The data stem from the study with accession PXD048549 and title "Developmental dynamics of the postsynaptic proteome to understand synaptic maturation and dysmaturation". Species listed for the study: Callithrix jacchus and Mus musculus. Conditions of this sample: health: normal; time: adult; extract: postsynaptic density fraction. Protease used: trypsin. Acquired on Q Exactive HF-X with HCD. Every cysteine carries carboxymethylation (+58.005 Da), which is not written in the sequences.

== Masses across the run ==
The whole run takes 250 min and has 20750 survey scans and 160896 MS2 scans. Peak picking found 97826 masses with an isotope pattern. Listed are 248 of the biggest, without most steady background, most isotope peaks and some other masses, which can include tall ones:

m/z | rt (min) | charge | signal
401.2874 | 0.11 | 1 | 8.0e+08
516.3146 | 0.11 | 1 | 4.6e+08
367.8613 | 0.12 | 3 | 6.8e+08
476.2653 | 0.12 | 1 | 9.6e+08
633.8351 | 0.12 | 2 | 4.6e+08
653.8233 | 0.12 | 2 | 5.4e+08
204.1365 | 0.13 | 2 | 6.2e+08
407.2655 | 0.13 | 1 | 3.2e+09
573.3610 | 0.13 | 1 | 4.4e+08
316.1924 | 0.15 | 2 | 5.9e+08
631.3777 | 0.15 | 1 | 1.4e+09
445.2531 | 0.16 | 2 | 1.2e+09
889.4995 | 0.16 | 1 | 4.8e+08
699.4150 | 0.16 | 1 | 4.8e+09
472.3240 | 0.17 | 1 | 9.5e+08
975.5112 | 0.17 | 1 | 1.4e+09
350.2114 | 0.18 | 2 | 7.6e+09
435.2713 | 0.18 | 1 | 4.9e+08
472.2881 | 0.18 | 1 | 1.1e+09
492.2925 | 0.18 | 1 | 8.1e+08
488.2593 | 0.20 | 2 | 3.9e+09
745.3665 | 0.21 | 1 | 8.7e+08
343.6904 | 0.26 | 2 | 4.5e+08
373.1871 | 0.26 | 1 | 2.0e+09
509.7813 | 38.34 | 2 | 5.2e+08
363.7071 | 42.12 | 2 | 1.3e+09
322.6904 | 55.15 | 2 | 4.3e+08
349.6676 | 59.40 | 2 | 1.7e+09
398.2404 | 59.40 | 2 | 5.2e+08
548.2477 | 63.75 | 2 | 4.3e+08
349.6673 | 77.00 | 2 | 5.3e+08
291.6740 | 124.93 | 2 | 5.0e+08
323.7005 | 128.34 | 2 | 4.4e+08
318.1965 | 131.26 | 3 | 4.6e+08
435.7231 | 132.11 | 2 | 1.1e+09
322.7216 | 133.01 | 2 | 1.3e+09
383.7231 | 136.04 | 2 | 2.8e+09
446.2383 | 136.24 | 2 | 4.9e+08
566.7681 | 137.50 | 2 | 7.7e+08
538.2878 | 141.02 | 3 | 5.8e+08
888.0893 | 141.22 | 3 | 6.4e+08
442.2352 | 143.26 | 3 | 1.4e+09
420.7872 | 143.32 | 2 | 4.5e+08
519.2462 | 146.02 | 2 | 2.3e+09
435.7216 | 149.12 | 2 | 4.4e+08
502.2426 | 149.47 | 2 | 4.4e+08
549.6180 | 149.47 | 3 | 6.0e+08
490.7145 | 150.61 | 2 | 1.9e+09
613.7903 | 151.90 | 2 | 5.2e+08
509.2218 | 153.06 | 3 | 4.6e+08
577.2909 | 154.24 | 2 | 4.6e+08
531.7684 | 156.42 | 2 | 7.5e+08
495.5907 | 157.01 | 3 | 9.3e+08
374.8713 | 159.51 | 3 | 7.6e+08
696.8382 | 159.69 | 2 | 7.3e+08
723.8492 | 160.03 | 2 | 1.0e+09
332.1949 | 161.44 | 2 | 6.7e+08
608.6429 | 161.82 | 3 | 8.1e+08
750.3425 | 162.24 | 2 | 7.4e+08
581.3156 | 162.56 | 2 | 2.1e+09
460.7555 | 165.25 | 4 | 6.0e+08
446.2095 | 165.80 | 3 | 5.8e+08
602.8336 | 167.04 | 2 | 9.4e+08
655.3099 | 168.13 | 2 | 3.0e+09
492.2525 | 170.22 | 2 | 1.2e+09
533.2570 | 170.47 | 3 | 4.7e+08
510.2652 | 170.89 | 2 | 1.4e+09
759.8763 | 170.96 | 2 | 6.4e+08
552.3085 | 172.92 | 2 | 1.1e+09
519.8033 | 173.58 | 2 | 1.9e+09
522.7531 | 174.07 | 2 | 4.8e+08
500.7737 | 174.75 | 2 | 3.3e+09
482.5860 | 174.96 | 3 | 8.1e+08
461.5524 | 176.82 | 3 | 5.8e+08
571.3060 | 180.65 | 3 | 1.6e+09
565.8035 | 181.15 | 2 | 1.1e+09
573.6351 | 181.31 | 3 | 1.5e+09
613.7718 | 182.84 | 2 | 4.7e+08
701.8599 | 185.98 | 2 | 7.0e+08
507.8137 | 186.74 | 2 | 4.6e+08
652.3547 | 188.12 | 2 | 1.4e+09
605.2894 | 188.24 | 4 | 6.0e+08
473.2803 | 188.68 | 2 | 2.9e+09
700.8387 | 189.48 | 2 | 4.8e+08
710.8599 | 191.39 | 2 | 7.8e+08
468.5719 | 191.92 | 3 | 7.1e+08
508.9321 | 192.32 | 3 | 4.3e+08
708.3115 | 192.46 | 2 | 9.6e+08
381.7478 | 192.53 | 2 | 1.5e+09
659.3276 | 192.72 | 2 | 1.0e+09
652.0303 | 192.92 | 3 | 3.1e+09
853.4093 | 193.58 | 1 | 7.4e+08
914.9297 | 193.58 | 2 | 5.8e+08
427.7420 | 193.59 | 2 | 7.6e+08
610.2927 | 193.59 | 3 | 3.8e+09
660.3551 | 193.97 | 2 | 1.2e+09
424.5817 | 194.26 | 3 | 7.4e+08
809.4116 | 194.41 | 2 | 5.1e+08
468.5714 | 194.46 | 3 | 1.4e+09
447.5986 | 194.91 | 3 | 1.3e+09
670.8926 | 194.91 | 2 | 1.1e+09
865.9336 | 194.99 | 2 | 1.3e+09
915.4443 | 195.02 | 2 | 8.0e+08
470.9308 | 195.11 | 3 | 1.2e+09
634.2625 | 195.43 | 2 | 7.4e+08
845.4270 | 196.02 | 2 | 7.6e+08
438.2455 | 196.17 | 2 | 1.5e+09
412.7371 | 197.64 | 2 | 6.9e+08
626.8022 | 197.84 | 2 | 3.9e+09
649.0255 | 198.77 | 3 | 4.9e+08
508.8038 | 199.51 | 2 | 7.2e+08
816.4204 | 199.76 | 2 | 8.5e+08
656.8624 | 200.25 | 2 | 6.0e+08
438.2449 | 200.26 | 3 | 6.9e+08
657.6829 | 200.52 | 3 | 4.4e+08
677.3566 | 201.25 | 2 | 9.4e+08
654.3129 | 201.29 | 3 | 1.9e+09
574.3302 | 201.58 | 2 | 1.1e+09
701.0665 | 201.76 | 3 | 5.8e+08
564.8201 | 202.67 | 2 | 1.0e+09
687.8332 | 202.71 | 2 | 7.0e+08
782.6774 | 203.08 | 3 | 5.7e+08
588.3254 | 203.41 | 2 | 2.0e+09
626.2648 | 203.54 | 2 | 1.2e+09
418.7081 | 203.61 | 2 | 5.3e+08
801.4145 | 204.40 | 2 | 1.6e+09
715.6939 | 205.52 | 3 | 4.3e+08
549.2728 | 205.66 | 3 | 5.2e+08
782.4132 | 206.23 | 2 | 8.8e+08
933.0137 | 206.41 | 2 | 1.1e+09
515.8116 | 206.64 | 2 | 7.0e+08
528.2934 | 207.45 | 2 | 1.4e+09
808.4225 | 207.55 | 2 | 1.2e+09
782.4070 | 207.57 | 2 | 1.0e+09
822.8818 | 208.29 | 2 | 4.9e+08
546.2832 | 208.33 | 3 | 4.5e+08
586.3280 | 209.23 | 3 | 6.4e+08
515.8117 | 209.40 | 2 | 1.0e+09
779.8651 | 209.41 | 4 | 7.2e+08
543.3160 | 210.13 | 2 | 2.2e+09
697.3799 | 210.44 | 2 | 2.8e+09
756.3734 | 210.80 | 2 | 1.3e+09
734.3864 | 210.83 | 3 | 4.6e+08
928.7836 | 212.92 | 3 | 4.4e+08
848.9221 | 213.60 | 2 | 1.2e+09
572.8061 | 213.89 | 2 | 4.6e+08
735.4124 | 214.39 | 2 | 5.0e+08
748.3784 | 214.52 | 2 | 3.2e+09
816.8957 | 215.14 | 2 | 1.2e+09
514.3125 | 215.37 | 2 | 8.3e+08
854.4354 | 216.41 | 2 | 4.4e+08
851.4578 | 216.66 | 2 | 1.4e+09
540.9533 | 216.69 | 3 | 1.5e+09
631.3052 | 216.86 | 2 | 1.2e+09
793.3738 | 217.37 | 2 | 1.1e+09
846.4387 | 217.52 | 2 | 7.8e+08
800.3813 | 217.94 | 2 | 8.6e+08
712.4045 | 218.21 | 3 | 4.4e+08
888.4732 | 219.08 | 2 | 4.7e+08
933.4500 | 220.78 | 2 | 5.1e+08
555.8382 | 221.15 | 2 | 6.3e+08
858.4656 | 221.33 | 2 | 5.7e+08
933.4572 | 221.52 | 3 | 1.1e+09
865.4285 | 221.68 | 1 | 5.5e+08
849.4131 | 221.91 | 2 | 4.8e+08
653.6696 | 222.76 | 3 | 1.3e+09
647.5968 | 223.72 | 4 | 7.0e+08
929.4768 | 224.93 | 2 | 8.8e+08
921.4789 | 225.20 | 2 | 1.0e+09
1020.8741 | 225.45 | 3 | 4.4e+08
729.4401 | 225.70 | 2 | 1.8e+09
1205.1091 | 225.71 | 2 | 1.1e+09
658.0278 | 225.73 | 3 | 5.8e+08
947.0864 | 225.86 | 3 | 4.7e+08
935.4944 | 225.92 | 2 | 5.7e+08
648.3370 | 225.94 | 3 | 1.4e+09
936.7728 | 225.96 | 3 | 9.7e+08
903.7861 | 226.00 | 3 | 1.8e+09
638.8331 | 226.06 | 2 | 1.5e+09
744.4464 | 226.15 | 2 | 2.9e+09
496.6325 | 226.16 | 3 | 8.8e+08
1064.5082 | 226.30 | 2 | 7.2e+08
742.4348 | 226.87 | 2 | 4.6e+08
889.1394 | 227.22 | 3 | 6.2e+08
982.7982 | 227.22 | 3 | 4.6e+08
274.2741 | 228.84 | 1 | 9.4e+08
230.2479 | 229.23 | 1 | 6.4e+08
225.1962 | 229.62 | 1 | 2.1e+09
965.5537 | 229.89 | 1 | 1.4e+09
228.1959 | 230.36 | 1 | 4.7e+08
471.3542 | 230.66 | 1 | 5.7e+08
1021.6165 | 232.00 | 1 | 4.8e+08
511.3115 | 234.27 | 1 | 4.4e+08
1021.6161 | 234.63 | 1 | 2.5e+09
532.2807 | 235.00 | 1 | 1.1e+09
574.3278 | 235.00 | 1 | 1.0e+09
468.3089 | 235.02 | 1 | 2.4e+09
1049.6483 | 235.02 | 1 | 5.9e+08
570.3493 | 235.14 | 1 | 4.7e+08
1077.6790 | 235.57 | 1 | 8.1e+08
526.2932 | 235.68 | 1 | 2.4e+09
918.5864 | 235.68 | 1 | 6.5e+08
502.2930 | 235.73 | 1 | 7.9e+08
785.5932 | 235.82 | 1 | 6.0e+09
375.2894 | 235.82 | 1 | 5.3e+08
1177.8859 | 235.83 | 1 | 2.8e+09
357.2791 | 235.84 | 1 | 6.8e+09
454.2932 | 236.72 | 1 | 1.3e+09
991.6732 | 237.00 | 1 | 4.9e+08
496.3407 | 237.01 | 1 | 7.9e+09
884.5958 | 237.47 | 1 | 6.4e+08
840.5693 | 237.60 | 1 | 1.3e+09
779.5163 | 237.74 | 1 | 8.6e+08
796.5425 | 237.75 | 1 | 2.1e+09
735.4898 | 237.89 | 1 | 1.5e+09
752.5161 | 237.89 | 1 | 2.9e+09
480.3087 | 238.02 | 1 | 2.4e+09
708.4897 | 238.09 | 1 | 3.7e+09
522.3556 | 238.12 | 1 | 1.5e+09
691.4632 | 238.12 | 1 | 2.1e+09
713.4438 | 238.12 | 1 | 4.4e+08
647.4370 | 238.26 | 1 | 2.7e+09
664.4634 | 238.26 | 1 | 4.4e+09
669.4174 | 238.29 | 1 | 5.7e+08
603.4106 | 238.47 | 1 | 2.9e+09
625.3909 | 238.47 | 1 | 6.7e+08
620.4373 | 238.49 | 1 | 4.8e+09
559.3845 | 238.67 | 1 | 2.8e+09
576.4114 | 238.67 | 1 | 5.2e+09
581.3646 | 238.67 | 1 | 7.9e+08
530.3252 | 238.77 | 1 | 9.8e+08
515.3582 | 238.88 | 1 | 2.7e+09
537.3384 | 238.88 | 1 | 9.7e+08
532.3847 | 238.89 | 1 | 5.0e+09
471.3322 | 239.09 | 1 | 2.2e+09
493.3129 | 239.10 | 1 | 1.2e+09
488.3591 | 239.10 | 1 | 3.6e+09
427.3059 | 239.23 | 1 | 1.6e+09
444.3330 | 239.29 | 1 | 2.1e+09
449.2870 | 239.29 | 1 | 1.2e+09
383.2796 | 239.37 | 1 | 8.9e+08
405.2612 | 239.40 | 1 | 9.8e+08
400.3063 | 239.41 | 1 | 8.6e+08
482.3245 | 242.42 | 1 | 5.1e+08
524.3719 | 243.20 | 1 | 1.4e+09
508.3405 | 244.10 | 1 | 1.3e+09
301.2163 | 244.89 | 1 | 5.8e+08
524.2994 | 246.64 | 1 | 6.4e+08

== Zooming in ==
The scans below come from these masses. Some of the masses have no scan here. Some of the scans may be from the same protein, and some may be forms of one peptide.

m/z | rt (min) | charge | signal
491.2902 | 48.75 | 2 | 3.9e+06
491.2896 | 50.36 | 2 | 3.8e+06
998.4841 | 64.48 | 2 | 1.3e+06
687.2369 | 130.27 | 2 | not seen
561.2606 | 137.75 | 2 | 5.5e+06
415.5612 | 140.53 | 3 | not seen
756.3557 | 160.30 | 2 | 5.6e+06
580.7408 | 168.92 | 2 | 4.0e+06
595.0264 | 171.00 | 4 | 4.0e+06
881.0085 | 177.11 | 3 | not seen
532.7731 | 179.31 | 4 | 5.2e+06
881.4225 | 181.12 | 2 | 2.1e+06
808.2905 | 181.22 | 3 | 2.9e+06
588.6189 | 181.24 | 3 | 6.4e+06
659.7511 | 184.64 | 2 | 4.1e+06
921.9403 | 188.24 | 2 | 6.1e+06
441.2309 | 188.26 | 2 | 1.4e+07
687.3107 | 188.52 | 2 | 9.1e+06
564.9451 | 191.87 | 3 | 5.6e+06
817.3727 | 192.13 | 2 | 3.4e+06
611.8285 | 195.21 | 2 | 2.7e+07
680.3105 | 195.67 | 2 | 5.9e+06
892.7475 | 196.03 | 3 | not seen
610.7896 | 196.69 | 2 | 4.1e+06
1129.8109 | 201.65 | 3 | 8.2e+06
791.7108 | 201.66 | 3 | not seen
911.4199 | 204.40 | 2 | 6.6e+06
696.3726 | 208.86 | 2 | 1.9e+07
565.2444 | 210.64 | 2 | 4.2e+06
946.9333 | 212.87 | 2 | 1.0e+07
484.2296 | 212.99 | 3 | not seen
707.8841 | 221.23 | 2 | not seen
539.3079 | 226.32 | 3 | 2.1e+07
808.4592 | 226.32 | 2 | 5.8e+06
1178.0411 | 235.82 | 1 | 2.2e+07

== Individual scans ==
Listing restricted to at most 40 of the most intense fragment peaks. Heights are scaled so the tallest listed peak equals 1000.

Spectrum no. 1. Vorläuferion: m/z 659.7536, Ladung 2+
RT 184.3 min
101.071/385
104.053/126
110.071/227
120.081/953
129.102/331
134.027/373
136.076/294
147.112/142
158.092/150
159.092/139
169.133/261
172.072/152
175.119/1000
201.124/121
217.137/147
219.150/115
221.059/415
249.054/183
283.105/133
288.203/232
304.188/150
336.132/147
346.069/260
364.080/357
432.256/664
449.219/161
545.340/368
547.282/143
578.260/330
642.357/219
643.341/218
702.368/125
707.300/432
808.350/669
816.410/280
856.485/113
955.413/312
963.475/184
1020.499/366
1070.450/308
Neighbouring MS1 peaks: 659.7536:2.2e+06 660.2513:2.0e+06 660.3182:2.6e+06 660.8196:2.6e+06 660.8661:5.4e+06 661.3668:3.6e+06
Annotated peaks: 175.119: y(1), 336.132: y(2), 449.219: y(3), 578.260: y(4), 707.300: y(5), 808.350: y(6), 955.413: y(7), 1070.450: y(8), 249.054: b(2), 364.080: b(3), 158.092: y(1)-NH3, 346.069: b(3)-H2O, 134.027: a(1), 221.059: a(2), 120.081: immonium F
Leading candidate: CSDFTEEICR, 90%
Likely interfering peptide: GNQGFNNNWLR (2+, m/z 660.31): 172.072: b(2), 288.203: y(2), 702.368: y(5), 816.410: y(6), 963.475: y(7), 1020.499: y(8)

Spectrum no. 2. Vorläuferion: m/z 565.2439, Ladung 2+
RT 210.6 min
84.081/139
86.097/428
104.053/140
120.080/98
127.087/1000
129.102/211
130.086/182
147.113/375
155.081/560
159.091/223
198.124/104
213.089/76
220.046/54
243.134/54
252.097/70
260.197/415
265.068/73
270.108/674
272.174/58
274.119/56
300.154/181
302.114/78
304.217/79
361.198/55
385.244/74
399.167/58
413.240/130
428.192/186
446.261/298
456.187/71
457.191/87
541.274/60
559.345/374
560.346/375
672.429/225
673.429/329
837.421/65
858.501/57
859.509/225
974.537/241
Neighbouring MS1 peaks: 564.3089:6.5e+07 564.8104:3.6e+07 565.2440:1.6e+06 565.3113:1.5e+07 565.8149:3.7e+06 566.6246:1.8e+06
Annotated peaks: 361.198: y(2), 837.421: y(6), 265.068: a(2), 86.097: immonium L/I, 104.053: immonium M, 120.080: immonium F, 159.091: immonium W
Leading candidate: MCSFLEWR, 90%

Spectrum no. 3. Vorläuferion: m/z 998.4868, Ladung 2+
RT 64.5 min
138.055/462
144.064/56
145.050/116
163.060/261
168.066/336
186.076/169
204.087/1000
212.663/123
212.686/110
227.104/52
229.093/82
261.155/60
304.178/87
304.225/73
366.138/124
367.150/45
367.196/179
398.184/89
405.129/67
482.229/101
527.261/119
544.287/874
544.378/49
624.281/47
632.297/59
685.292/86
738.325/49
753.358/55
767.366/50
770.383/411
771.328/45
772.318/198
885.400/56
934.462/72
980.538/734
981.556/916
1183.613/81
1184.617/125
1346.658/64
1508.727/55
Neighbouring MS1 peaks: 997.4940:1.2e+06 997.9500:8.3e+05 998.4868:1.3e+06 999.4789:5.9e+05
Annotated peaks: none made
Leading candidate: no confident match

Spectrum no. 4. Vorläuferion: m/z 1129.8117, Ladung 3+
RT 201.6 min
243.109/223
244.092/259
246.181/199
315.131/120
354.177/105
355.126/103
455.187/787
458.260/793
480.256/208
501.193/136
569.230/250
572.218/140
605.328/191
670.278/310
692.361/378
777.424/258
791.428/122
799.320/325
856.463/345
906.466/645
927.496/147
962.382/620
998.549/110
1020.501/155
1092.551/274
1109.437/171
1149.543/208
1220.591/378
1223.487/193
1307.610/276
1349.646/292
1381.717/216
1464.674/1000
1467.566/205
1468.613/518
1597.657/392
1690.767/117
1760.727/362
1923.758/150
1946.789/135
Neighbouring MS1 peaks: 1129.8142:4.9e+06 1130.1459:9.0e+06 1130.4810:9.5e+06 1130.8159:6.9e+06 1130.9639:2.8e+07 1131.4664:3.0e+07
Annotated peaks: 243.109: y(2), 455.187: y(4), 569.230: y(5), 670.278: y(6), 799.320: y(7), 962.382: y(8), 1223.487: y(10), 1467.566: y(12), 1923.758: y(16), 480.256: b(4), 777.424: b(7), 906.466: b(8), 1092.551: b(9), 1349.646: b(11), 1464.674: b(12), 1690.767: b(14), 244.092: int(EN), 572.218: int(PETED)
Leading candidate: RPPEPTVEWQEDPETEDENFYETNPDSH, 99%

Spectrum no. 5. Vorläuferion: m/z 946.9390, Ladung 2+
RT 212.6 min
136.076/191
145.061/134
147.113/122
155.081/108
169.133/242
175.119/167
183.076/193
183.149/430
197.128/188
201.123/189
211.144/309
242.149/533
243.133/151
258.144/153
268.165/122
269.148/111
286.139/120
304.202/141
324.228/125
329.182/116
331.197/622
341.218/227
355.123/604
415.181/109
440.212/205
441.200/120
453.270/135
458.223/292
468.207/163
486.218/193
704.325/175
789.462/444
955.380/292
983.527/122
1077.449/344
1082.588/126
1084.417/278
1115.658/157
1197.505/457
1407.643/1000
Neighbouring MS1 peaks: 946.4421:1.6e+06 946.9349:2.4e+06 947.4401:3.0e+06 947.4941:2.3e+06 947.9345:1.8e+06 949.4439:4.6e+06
Annotated peaks: 147.113: y(1), 331.197: y(3), 955.380: y(8), 1084.417: y(9), 1197.505: y(10), 1407.643: y(12), 704.325: y(12)(2+), 486.218: b(5), 183.076: b(2)-H2O, 355.123: b(4)-H2O, 468.207: b(5)-H2O, 458.223: a(5), 183.149: int(LP-CO), 211.144: int(LP), 243.133: int(LE), 268.165: int(GLP), 286.139: int(N(deam)GL), 324.228: int(LPI), 453.270: int(PILE)
Leading candidate: EAN(deam)GLPILESNCFDPSK, 90%

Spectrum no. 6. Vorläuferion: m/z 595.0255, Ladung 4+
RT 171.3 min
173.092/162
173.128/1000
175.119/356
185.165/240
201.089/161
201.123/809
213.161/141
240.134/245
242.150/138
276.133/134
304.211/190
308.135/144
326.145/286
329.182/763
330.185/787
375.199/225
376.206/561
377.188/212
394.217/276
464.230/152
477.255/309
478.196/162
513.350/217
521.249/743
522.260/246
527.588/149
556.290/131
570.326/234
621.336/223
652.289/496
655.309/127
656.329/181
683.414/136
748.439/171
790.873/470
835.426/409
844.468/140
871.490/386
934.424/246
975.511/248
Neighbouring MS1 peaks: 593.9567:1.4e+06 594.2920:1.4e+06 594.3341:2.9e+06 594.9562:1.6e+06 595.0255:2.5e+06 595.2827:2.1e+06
Annotated peaks: 175.119: y(1), 464.230: y(4), 521.249: y(5), 652.289: y(6), 934.424: y(9), 326.145: b(3), 522.260: b(5), 621.336: b(6), 835.426: b(8), 308.135: b(3)-H2O
Leading candidate: TSHPVVVDMPEHNPGQMGGTMR, 90%

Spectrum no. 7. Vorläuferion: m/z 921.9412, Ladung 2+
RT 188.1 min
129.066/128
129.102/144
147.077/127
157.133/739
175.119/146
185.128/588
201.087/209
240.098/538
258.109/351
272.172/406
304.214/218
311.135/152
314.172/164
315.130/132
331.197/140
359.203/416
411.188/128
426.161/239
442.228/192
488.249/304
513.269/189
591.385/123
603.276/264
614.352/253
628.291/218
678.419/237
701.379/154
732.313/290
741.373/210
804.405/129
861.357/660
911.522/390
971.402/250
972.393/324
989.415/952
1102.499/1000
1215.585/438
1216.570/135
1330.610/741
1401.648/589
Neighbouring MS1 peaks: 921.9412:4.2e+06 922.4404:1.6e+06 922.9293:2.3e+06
Annotated peaks: 175.119: y(1), 272.172: y(2), 359.203: y(3), 488.249: y(4), 603.276: y(5), 732.313: y(6), 861.357: y(7), 989.415: y(8), 1102.499: y(9), 1215.585: y(10), 1330.610: y(11), 1401.648: y(12), 185.128: b(2), 314.172: b(3), 442.228: b(4), 513.269: b(5), 628.291: b(6), 741.373: b(7), 971.402: y(8)-H2O, 972.393: y(8)-NH3, 157.133: a(2), 240.098: int(EQ-H2O), 258.109: int(EQ), 315.130: int(QAD)
Leading candidate: AIEQADLLQEEDESPR, 99%

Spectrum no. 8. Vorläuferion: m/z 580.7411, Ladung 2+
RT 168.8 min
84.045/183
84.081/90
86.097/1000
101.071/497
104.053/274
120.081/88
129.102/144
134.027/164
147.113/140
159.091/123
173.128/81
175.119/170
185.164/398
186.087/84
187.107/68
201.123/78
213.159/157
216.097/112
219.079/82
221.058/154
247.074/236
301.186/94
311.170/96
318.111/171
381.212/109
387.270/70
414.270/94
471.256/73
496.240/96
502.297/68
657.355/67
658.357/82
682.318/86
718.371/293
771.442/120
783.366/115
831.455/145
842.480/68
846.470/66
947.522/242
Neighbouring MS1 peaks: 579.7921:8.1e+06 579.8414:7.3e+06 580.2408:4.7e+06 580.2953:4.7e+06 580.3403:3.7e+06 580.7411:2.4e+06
Annotated peaks: 147.113: y(1), 381.212: y(3), 496.240: y(4), 682.318: y(5), 783.366: y(6), 129.102: y(1)-H2O, 134.027: a(1), 221.058: a(2), 84.045: immonium Q-NH3, 84.081: immonium K-NH3, 101.071: immonium Q, 120.081: immonium F, 159.091: immonium W
Leading candidate: CSQTWDSFK selected as M+1, 90%

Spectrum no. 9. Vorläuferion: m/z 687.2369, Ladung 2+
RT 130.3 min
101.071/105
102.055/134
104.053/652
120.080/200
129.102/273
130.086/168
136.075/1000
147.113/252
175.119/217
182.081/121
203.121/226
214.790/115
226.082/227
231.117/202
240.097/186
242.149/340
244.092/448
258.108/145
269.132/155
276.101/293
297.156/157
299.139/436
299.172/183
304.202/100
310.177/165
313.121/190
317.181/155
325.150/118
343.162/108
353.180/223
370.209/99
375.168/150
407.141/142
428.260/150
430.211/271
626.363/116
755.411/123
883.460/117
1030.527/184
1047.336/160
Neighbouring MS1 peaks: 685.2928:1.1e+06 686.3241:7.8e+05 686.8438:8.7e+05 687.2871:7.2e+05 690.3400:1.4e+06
Annotated peaks: 147.113: y(1), 310.177: y(2), 1047.336: y(8), 129.102: y(1)-H2O, 130.086: y(1)-NH3, 299.139: a(2), 136.075: immonium Y
Leading candidate: YYCNCDADYK, 90%

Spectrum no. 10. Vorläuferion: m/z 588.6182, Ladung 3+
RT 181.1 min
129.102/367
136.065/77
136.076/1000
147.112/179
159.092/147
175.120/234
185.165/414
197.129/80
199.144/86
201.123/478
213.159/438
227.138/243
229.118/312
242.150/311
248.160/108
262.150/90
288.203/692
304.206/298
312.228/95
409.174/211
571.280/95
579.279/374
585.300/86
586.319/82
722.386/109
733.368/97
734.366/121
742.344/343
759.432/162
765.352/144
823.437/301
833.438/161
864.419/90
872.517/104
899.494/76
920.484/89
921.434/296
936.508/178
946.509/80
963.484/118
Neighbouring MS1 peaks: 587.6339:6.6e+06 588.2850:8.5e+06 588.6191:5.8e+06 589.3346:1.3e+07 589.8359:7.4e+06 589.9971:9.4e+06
Annotated peaks: 147.112: y(1), 248.160: y(2), 409.174: y(3), 579.279: y(5), 742.344: y(6), 586.319: b(5), 921.434: b(8), 129.102: y(1)-H2O, 136.076: immonium Y
Leading candidate: KIQESYGDVYGICTK selected as M+2, 99%

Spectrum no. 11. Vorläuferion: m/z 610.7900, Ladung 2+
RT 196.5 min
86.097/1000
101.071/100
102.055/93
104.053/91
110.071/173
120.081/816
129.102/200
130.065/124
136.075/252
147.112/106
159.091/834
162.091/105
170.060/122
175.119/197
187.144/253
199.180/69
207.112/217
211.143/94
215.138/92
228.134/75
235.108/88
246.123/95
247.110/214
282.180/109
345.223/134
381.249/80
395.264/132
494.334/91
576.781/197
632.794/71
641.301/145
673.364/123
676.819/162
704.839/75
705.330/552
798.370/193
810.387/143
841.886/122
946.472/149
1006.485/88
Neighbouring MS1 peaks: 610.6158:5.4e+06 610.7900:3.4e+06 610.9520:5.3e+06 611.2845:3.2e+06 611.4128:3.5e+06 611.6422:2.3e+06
Annotated peaks: 175.119: y(1), 345.223: y(3), 673.364: y(6), 946.472: y(8), 247.110: a(2), 86.097: immonium L/I, 159.091: immonium W
Leading candidate: ICSWNVDGLR, 90%

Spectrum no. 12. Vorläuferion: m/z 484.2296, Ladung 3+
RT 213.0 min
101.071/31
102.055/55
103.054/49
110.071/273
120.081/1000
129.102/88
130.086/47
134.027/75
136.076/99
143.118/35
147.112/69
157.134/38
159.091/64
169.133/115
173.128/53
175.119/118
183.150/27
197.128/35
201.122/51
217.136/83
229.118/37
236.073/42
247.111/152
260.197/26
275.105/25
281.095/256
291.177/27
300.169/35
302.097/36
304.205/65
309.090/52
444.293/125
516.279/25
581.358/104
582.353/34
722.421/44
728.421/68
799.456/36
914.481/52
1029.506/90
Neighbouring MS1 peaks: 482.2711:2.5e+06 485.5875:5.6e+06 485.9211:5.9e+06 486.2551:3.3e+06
Annotated peaks: 175.119: y(1), 444.293: y(4), 581.358: y(5), 291.177: y(5)(2+), 728.421: y(6), 799.456: y(7), 914.481: y(8), 1029.506: y(9), 309.090: b(2), 281.095: a(2), 201.122: int(ID-CO), 229.118: int(ID), 247.111: int(CI-CO), 275.105: int(CI), 302.097: int(DDA), 110.071: immonium H, 120.081: immonium F
Leading candidate: FCIDDAFHGLVR, 99%

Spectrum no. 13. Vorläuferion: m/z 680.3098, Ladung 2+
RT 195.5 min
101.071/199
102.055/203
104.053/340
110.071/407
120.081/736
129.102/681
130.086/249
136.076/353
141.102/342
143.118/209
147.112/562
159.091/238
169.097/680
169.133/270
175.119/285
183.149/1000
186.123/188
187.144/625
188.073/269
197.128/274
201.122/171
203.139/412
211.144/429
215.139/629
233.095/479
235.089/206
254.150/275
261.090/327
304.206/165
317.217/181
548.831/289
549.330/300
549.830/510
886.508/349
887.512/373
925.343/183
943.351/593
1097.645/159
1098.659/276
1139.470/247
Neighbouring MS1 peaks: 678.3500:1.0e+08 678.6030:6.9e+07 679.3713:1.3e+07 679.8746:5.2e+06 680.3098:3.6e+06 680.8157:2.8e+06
Annotated peaks: 203.139: y(2), 943.351: b(9), 925.343: b(9)-H2O, 1139.470: b(11)-H2O, 102.055: a(1), 110.071: immonium H, 120.081: immonium F
Leading candidate: EANHDGDFGITLA, 60% or something unlisted, 40%

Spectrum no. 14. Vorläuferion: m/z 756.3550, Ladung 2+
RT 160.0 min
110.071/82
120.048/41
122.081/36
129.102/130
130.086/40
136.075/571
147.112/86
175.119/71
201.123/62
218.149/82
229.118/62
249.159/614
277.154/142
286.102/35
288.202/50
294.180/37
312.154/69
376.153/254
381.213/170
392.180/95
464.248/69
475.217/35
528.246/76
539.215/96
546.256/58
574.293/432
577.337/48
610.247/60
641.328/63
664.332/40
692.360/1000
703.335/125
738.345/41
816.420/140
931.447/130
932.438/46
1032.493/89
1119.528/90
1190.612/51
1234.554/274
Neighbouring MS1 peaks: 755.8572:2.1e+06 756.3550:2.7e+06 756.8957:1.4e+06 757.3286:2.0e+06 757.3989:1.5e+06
Annotated peaks: 175.119: y(1), 574.293: y(5), 703.335: y(6), 816.420: y(7), 931.447: y(8), 1032.493: y(9), 1119.528: y(10), 1234.554: y(11), 277.154: b(2), 392.180: b(3), 249.159: a(2), 201.123: int(ID-CO), 229.118: int(ID), 136.075: immonium Y
Leading candidate: YIDSTDLEPNTSR selected as M+1, 99%

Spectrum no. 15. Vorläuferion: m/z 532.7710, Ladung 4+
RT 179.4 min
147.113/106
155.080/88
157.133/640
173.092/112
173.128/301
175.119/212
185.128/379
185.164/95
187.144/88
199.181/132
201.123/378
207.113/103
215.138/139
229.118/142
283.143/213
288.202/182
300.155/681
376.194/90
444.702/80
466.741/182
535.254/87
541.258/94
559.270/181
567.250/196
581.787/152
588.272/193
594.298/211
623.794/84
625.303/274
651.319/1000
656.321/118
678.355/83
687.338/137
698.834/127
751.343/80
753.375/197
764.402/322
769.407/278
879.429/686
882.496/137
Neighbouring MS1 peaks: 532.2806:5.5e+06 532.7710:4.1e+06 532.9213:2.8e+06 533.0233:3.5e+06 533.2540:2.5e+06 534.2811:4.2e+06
Annotated peaks: 175.119: y(1), 376.194: y(4), 751.343: y(7), 444.702: y(8)(2+), 567.250: y(11)(2+), 623.794: y(12)(2+), 201.123: b(2), 559.270: b(5), 656.321: b(6), 769.407: b(7), 882.496: b(8), 588.272: y(6)-CH4SO, 687.338: y(7)-CH4SO, 535.254: y(11)-CH4SO(2+), 541.258: b(5)-H2O, 173.128: a(2)
Leading candidate: SLDKDPLLLSGTHVM(ox)EGSGR, 99%

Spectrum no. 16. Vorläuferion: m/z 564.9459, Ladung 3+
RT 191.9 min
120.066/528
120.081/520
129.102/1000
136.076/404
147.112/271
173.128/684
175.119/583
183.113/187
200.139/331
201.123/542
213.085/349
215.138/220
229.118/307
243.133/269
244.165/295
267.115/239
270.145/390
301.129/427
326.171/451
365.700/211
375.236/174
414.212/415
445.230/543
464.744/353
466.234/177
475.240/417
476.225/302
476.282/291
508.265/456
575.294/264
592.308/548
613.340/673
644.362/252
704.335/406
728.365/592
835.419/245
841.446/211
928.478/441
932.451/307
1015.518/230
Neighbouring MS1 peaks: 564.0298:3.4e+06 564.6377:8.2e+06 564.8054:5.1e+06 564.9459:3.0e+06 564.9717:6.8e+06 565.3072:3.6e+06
Annotated peaks: 147.112: y(1), 244.165: y(2), 592.308: y(5), 301.129: b(2), 414.212: b(3), 129.102: y(1)-H2O, 120.081: immonium F, 136.076: immonium Y
Leading candidate: YHLPSSSDTLFNSPK, 90%

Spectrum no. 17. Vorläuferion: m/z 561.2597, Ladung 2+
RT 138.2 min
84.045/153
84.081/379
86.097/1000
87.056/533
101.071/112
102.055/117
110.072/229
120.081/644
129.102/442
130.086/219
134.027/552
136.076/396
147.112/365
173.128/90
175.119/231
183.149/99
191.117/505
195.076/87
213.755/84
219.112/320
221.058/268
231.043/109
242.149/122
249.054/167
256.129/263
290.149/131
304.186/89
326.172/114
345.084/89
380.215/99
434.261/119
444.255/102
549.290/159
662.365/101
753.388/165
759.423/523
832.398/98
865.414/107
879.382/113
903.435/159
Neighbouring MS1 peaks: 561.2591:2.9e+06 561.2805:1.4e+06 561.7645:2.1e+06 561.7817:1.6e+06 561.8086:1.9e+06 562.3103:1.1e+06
Annotated peaks: 147.112: y(1), 434.261: y(4), 549.290: y(5), 662.365: y(6), 759.423: y(7), 380.215: y(7)(2+), 249.054: b(2), 129.102: y(1)-H2O, 130.086: y(1)-NH3, 231.043: b(2)-H2O, 345.084: b(3)-H2O, 134.027: a(1), 221.058: a(2), 326.172: int(PLD), 84.081: immonium K-NH3, 86.097: immonium L/I, 87.056: immonium N
Leading candidate: CSNPLDTSVK, 99%

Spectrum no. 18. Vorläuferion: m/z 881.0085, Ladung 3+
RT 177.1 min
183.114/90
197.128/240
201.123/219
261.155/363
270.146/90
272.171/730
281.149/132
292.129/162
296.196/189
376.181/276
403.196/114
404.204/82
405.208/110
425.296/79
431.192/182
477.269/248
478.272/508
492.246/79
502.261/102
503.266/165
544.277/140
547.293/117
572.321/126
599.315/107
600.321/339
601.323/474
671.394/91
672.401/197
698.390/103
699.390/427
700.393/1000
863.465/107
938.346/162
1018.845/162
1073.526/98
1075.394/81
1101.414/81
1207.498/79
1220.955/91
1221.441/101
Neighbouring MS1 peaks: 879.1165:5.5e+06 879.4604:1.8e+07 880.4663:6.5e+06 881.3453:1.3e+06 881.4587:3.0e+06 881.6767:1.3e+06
Annotated peaks: 261.155: y(3), 376.181: y(4), 938.346: y(9), 1101.414: y(10), 1018.845: y(19)(2+), 1075.394: y(20)(2+), 1220.955: y(23)(2+), 201.123: b(2), 492.246: b(5), 183.114: b(2)-H2O, 270.146: b(3)-H2O, 292.129: int(SGF)
Leading candidate: VTSGFISGCSGHCTSYGTNCEN(deam)GGK, 90%

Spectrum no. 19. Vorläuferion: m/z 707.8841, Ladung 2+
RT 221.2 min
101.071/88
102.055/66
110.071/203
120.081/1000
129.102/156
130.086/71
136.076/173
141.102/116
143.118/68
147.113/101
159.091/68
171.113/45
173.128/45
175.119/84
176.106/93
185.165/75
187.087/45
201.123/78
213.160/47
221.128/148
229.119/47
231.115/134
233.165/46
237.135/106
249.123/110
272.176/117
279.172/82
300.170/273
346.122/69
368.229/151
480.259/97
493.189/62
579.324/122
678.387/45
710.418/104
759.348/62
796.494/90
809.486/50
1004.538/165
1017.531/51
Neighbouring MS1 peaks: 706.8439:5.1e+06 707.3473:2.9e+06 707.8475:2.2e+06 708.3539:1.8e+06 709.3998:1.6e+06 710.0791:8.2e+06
Annotated peaks: 368.229: y(3), 710.418: y(7), 809.486: y(8), 249.123: b(2), 493.189: b(4), 213.160: y(2)-H2O, 231.115: b(2)-H2O, 221.128: a(2), 201.123: int(DL-CO), 229.119: int(DL), 237.135: int(VH), 346.122: int(TED), 102.055: immonium E, 110.071: immonium H, 120.081: immonium F
Leading candidate: FTEDLVGSVVHVL, 85% or something unlisted, 15%

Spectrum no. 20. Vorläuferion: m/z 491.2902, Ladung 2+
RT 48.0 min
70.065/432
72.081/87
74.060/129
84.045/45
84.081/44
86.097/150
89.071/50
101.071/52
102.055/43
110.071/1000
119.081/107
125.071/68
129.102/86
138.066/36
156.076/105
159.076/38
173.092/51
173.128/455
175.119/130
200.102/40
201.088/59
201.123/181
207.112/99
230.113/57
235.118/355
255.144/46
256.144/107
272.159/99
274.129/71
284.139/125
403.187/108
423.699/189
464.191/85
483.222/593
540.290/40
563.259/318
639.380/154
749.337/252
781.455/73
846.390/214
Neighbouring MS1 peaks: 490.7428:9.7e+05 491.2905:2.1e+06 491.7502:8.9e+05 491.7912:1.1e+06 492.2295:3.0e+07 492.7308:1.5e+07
Annotated peaks: 639.380: y(7), 781.455: y(9), 201.123: b(2), 272.159: b(3), 129.102: y(1)-H2O, 74.060: a(1), 173.128: a(2), 200.102: int(AAG), 70.065: immonium P, 72.081: immonium V, 84.081: immonium K-NH3
Leading candidate: TVAAPPVAAGK, 90%
Likely interfering peptide: HPWVCQR (2+, m/z 492.23): 175.119: y(1), 235.118: b(2), 464.191: y(3), 563.259: y(4), 749.337: y(5), 846.390: y(6)

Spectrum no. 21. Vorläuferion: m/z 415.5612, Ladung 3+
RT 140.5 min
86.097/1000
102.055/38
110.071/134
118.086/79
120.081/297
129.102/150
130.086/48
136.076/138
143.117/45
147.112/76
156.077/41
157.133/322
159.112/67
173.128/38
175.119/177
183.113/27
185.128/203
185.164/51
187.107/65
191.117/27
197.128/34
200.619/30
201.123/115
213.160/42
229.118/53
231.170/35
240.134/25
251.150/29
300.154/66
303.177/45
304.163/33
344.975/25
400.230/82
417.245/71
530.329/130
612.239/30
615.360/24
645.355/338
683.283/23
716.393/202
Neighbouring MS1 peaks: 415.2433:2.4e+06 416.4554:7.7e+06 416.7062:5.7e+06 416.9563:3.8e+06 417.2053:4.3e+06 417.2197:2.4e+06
Annotated peaks: 175.119: y(1), 400.230: y(3), 200.619: y(3)(2+), 615.360: y(5), 102.055: immonium E
Leading candidate: TEAATRSKQPR, 90%

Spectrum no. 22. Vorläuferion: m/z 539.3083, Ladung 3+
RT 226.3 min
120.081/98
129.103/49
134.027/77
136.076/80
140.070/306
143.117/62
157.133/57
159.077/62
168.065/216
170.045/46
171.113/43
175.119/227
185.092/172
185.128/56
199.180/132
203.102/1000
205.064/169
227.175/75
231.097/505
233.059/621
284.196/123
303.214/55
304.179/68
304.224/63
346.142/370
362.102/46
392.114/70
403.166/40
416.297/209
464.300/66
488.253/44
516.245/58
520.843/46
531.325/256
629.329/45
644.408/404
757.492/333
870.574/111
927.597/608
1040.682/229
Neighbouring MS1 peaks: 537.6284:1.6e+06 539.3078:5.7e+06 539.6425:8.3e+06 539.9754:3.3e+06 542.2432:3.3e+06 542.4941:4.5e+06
Annotated peaks: 175.119: y(1), 303.214: y(2), 416.297: y(3), 531.325: y(4), 644.408: y(5), 757.492: y(6), 870.574: y(7), 927.597: y(8), 464.300: y(8)(2+), 1040.682: y(9), 520.843: y(9)(2+), 231.097: b(2), 392.114: b(3), 203.102: a(2), 143.117: int(LG-CO), 157.133: int(AL-CO), 171.113: int(LG), 185.128: int(AL), 199.180: int(LL-CO), 205.064: int(CA-CO), 227.175: int(LL), 233.059: int(CA), 284.196: int(LLG), 346.142: int(CAL), 362.102: int(ECA)
Leading candidate: TECALLGLLLDLKR, 99%

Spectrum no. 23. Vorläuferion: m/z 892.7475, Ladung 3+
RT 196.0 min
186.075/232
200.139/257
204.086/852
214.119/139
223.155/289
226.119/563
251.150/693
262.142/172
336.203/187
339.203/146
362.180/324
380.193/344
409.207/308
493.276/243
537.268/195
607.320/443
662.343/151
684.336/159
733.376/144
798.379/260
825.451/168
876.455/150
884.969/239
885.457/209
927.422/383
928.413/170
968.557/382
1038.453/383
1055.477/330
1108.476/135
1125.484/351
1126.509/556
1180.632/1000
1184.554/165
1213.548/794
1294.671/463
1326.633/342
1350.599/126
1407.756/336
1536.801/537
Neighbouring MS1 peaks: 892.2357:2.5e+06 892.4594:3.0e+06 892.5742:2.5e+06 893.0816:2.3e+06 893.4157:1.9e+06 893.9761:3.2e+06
Annotated peaks: 262.142: y(2), 409.207: y(3), 537.268: y(4), 684.336: y(5), 798.379: y(6), 927.422: y(7), 1055.477: y(8), 1126.509: y(9), 1213.548: y(10), 1326.633: y(11), 200.139: b(2), 1038.453: b(9), 1125.484: b(10), 1350.599: b(12), 339.203: int(PQL)
Leading candidate: AKPTCTTYNSPQLSAQENFQFDK, 99%

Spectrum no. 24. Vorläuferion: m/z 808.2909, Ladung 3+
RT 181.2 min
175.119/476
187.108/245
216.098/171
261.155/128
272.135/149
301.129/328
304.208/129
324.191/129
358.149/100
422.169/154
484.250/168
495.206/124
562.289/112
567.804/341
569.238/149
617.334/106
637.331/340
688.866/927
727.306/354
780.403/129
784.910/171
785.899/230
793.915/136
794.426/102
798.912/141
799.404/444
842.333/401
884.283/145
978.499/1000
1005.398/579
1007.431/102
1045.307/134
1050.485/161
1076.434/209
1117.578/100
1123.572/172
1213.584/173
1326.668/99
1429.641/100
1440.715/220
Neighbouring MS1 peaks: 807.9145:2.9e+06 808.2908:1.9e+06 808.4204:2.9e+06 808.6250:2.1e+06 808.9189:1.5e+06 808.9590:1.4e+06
Annotated peaks: 261.155: y(2), 422.169: y(3), 569.238: y(4), 727.306: y(6), 842.333: y(7), 1005.398: y(8), 1076.434: y(9), 301.129: b(2), 358.149: b(3), 884.283: b(7), 1045.307: b(8)
Leading candidate: YHGYSCDCSNTAYDGTFCNK, 99%

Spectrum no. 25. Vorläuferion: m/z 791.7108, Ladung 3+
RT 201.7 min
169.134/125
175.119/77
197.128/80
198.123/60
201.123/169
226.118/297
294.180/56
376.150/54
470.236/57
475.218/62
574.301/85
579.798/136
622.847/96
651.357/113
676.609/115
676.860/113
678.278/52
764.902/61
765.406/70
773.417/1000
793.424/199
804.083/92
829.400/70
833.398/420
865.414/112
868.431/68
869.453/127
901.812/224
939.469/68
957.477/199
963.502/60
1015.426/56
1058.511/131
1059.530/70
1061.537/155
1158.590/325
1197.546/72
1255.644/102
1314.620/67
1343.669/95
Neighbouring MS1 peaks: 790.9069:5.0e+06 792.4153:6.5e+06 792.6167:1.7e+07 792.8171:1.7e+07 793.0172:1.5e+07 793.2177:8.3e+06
Annotated peaks: 833.398: y(8), 1058.511: y(10), 1015.426: b(8), 1314.620: b(11), 1197.546: b(10)-H2O
Leading candidate: ENFCNIHVSLVPQPSSTGEQK selected as M+1, 60% or something unlisted, 40%

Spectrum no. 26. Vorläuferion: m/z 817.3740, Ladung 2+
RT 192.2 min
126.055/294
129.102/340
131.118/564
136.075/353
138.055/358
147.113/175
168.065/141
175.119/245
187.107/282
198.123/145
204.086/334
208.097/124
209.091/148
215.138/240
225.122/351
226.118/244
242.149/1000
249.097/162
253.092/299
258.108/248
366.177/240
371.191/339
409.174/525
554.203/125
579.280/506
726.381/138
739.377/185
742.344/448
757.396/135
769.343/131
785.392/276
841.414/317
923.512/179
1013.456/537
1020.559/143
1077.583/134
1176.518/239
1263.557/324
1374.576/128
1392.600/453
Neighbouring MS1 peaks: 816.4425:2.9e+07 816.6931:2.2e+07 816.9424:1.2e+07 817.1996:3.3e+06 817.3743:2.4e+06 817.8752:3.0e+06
Annotated peaks: 147.113: y(1), 409.174: y(3), 579.280: y(5), 742.344: y(6), 841.414: y(7), 1013.456: y(9), 1176.518: y(10), 1263.557: y(11), 1392.600: y(12), 242.149: b(2), 371.191: b(3), 129.102: y(1)-H2O, 1374.576: y(12)-H2O, 225.122: b(2)-NH3, 258.108: int(QE), 136.075: immonium Y
Leading candidate: IQESYGDVYGICTK, 99%

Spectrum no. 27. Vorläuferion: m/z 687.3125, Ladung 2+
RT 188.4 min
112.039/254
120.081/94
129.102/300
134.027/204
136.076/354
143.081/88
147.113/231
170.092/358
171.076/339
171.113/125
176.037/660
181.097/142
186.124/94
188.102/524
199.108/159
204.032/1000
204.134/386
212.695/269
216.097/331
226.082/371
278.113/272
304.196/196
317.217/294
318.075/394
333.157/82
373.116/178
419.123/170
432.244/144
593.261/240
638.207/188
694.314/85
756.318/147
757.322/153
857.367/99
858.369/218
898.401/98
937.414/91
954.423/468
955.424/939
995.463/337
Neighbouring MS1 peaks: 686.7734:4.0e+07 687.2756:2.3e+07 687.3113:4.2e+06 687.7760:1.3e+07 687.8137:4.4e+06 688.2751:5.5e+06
Annotated peaks: 593.261: y(5), 694.314: y(6), 898.401: y(8), 995.463: y(9), 278.113: b(2), 120.081: immonium F, 136.076: immonium Y
Leading candidate: YNTPGFTGCLSR, 90%

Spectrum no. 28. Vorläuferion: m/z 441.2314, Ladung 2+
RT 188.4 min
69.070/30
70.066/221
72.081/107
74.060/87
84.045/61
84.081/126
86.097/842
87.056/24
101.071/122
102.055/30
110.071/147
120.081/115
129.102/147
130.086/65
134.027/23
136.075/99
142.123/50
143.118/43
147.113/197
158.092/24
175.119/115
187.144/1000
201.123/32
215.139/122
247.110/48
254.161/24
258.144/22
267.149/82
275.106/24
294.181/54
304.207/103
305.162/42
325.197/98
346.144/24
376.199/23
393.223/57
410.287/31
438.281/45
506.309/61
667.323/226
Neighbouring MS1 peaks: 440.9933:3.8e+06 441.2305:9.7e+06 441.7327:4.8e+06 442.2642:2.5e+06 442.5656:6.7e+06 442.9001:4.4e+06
Annotated peaks: 175.119: y(1), 393.223: y(3), 506.309: y(4), 667.323: y(5), 215.139: b(2), 158.092: y(1)-NH3, 305.162: y(2)-NH3, 376.199: y(3)-NH3, 74.060: a(1), 187.144: a(2), 247.110: int(IC-CO), 275.106: int(IC), 346.144: int(CLA), 86.097: immonium L/I, 120.081: immonium F
Leading candidate: TICLAFR, 99%

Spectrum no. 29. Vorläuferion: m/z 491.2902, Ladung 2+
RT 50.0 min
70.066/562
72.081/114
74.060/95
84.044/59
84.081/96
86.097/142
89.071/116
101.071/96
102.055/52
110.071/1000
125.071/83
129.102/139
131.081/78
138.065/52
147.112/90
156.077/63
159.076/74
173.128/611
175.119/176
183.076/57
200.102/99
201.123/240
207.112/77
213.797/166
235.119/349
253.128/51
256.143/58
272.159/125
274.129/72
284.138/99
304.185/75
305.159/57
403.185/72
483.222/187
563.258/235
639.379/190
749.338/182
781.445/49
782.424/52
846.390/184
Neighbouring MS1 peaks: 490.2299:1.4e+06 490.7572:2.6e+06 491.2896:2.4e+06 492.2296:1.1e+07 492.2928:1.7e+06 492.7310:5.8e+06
Same precursor as scan 20, but 2 min later. The peaks in common include scan 20's b(2), b(3), y(7) and y(9).
Annotated peaks: 147.112: y(1), 639.379: y(7), 781.445: y(9), 201.123: b(2), 272.159: b(3), 129.102: y(1)-H2O, 74.060: a(1), 173.128: a(2), 200.102: int(AAG), 70.066: immonium P, 72.081: immonium V, 84.081: immonium K-NH3
Leading candidate: TVAAPPVAAGK, 90%

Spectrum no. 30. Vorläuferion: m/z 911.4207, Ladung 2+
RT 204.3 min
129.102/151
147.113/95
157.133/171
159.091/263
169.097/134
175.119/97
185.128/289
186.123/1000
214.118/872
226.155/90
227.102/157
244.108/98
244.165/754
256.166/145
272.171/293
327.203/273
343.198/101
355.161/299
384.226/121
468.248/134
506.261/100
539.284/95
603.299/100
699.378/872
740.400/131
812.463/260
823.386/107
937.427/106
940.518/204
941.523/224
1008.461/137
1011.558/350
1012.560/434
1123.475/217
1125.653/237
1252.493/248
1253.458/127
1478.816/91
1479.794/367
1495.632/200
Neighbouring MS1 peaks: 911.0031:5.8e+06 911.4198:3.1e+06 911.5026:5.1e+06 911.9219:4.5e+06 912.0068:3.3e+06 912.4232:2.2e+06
Annotated peaks: 147.113: y(1), 244.165: y(2), 506.261: y(4), 823.386: y(7), 937.427: y(8), 1008.461: y(9), 1495.632: y(13), 214.118: b(2), 327.203: b(3), 384.226: b(4), 129.102: y(1)-H2O, 226.155: y(2)-H2O, 186.123: a(2), 244.108: int(GW), 159.091: immonium W
Leading candidate: NVLGWEDANSTEFDPK, 99%

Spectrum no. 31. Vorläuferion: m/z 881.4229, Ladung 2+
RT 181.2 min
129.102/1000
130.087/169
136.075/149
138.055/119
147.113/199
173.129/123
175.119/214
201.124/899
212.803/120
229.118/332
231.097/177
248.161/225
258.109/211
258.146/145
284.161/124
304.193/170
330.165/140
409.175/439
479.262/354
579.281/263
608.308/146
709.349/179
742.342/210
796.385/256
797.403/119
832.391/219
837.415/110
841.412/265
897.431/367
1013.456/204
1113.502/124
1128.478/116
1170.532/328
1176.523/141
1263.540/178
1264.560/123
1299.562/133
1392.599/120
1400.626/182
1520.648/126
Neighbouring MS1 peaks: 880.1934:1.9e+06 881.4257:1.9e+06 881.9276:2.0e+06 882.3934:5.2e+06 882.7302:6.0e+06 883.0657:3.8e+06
Compared with scan 26, the neutral mass is about 128.10 Da heavier. The peaks in common include that scan's y(1), y(3), y(5), y(6), y(7), y(9), y(10) and y(12).
Annotated peaks: 147.113: y(1), 248.161: y(2), 409.175: y(3), 579.281: y(5), 742.342: y(6), 841.412: y(7), 1013.456: y(9), 1176.523: y(10), 1392.599: y(12), 1520.648: y(13), 129.102: y(1)-H2O, 130.087: y(1)-NH3, 136.075: immonium Y
Leading candidate: KIQESYGDVYGICTK, 99%

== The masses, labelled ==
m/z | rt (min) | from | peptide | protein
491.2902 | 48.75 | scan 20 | TVAAPPVAAGK | NDUFB11
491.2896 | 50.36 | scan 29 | TVAAPPVAAGK | NDUFB11
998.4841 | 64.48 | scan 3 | no label | -
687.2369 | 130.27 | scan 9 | YYCNCDADYK | CNTNAP2
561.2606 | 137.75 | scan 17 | CSNPLDTSVK | CTPS1
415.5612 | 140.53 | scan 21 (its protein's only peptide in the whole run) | TEAATRSKQPR | Cenatac (rests on one peptide)
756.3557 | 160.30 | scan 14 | YIDSTDLEPNTSR selected as M+1 | CTPS1
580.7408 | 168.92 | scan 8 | CSQTWDSFK selected as M+1 | CNTNAP2
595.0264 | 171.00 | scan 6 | TSHPVVVDMPEHNPGQMGGTMR | CTPS1
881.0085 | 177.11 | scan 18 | VTSGFISGCSGHCTSYGTNCEN(deam)GGK | CNTNAP2
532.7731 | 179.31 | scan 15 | SLDKDPLLLSGTHVM(ox)EGSGR | ATP2B1
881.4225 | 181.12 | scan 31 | KIQESYGDVYGICTK | ATP2B1
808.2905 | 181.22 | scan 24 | YHGYSCDCSNTAYDGTFCNK | CNTNAP2
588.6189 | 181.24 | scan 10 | KIQESYGDVYGICTK selected as M+2 | ATP2B1
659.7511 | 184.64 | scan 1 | CSDFTEEICR | IDH3A
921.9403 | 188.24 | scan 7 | AIEQADLLQEEDESPR | Ap1s1
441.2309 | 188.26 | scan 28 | TICLAFR | ATP2B1
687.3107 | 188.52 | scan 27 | YNTPGFTGCLSR | CNTNAP2
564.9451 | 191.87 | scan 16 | YHLPSSSDTLFNSPK | CNTNAP2
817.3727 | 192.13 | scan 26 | IQESYGDVYGICTK | ATP2B1
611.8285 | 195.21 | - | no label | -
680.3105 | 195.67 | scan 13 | EANHDGDFGITLA (uncertain) | ATP2B1, if the peptide is right
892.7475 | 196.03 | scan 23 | AKPTCTTYNSPQLSAQENFQFDK | MTOR-associated protein MEAK7 (U3BDR2)
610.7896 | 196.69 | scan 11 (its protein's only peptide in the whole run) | ICSWNVDGLR | Apex1 (rests on one peptide)
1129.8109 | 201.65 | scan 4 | RPPEPTVEWQEDPETEDENFYETNPDSH | NDUFB11
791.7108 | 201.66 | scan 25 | ENFCNIHVSLVPQPSSTGEQK selected as M+1 (uncertain) | CTPS1, if the peptide is right
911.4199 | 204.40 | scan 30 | NVLGWEDANSTEFDPK | CTPS1
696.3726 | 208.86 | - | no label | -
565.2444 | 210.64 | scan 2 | MCSFLEWR | Ap1s1 (or a close relative)
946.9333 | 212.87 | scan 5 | EAN(deam)GLPILESNCFDPSK | NDUFB11
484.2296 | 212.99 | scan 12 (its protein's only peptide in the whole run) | FCIDDAFHGLVR | RIT2 (rests on one peptide)
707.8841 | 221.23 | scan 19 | FTEDLVGSVVHVL | MTOR-associated protein MEAK7 (U3BDR2)
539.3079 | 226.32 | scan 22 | TECALLGLLLDLKR | ATP2B1
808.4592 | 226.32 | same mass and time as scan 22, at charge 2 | TECALLGLLLDLKR | ATP2B1
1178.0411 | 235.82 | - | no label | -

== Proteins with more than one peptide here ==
- Scans 2 and 7: 2 peptides of AP-1 complex subunit sigma-1A (Ap1s1, P61967, Mus musculus). These scans cover residues 46-53 and 134-149 of its 158 residues. 1 of the peptides could also come from a close relative.
- Scans 4, 5, 20 and 29: 3 peptides of NADH dehydrogenase [ubiquinone] 1 beta subcomplex subunit 11, mitochondrial (NDUFB11, F6VVE5). These scans cover residues 36-74 and 140-156 of its 163 residues.
- Scans 6, 14, 17 and 30: 4 peptides of CTP synthase (CTPS1, A0A8I3X1I2). These scans cover residues 225-234, 343-355 and 419-456 of its 598 residues. Scan 25 may belong here too.
- Scans 8, 9, 16, 18, 24 and 27: 6 peptides of Contactin-associated protein-like 2 (CNTNAP2, U3FPC2). These scans cover residues 569-577, 741-750, 955-979, 984-1003, 1136-1150 and 1170-1181 of its 1331 residues.
- Scans 10, 15, 22, 26, 28 and 31: 5 peptides of Calcium-transporting ATPase (ATP2B1, F7E517). These scans cover residues 48-62, 253-272, 545-558 and 647-653 of its 1249 residues. Scan 13 may belong here too.
- Scans 19 and 23: 2 peptides of MTOR-associated protein MEAK7 (KIAA1609, U3BDR2). These scans cover residues 129-141 and 383-405 of its 456 residues.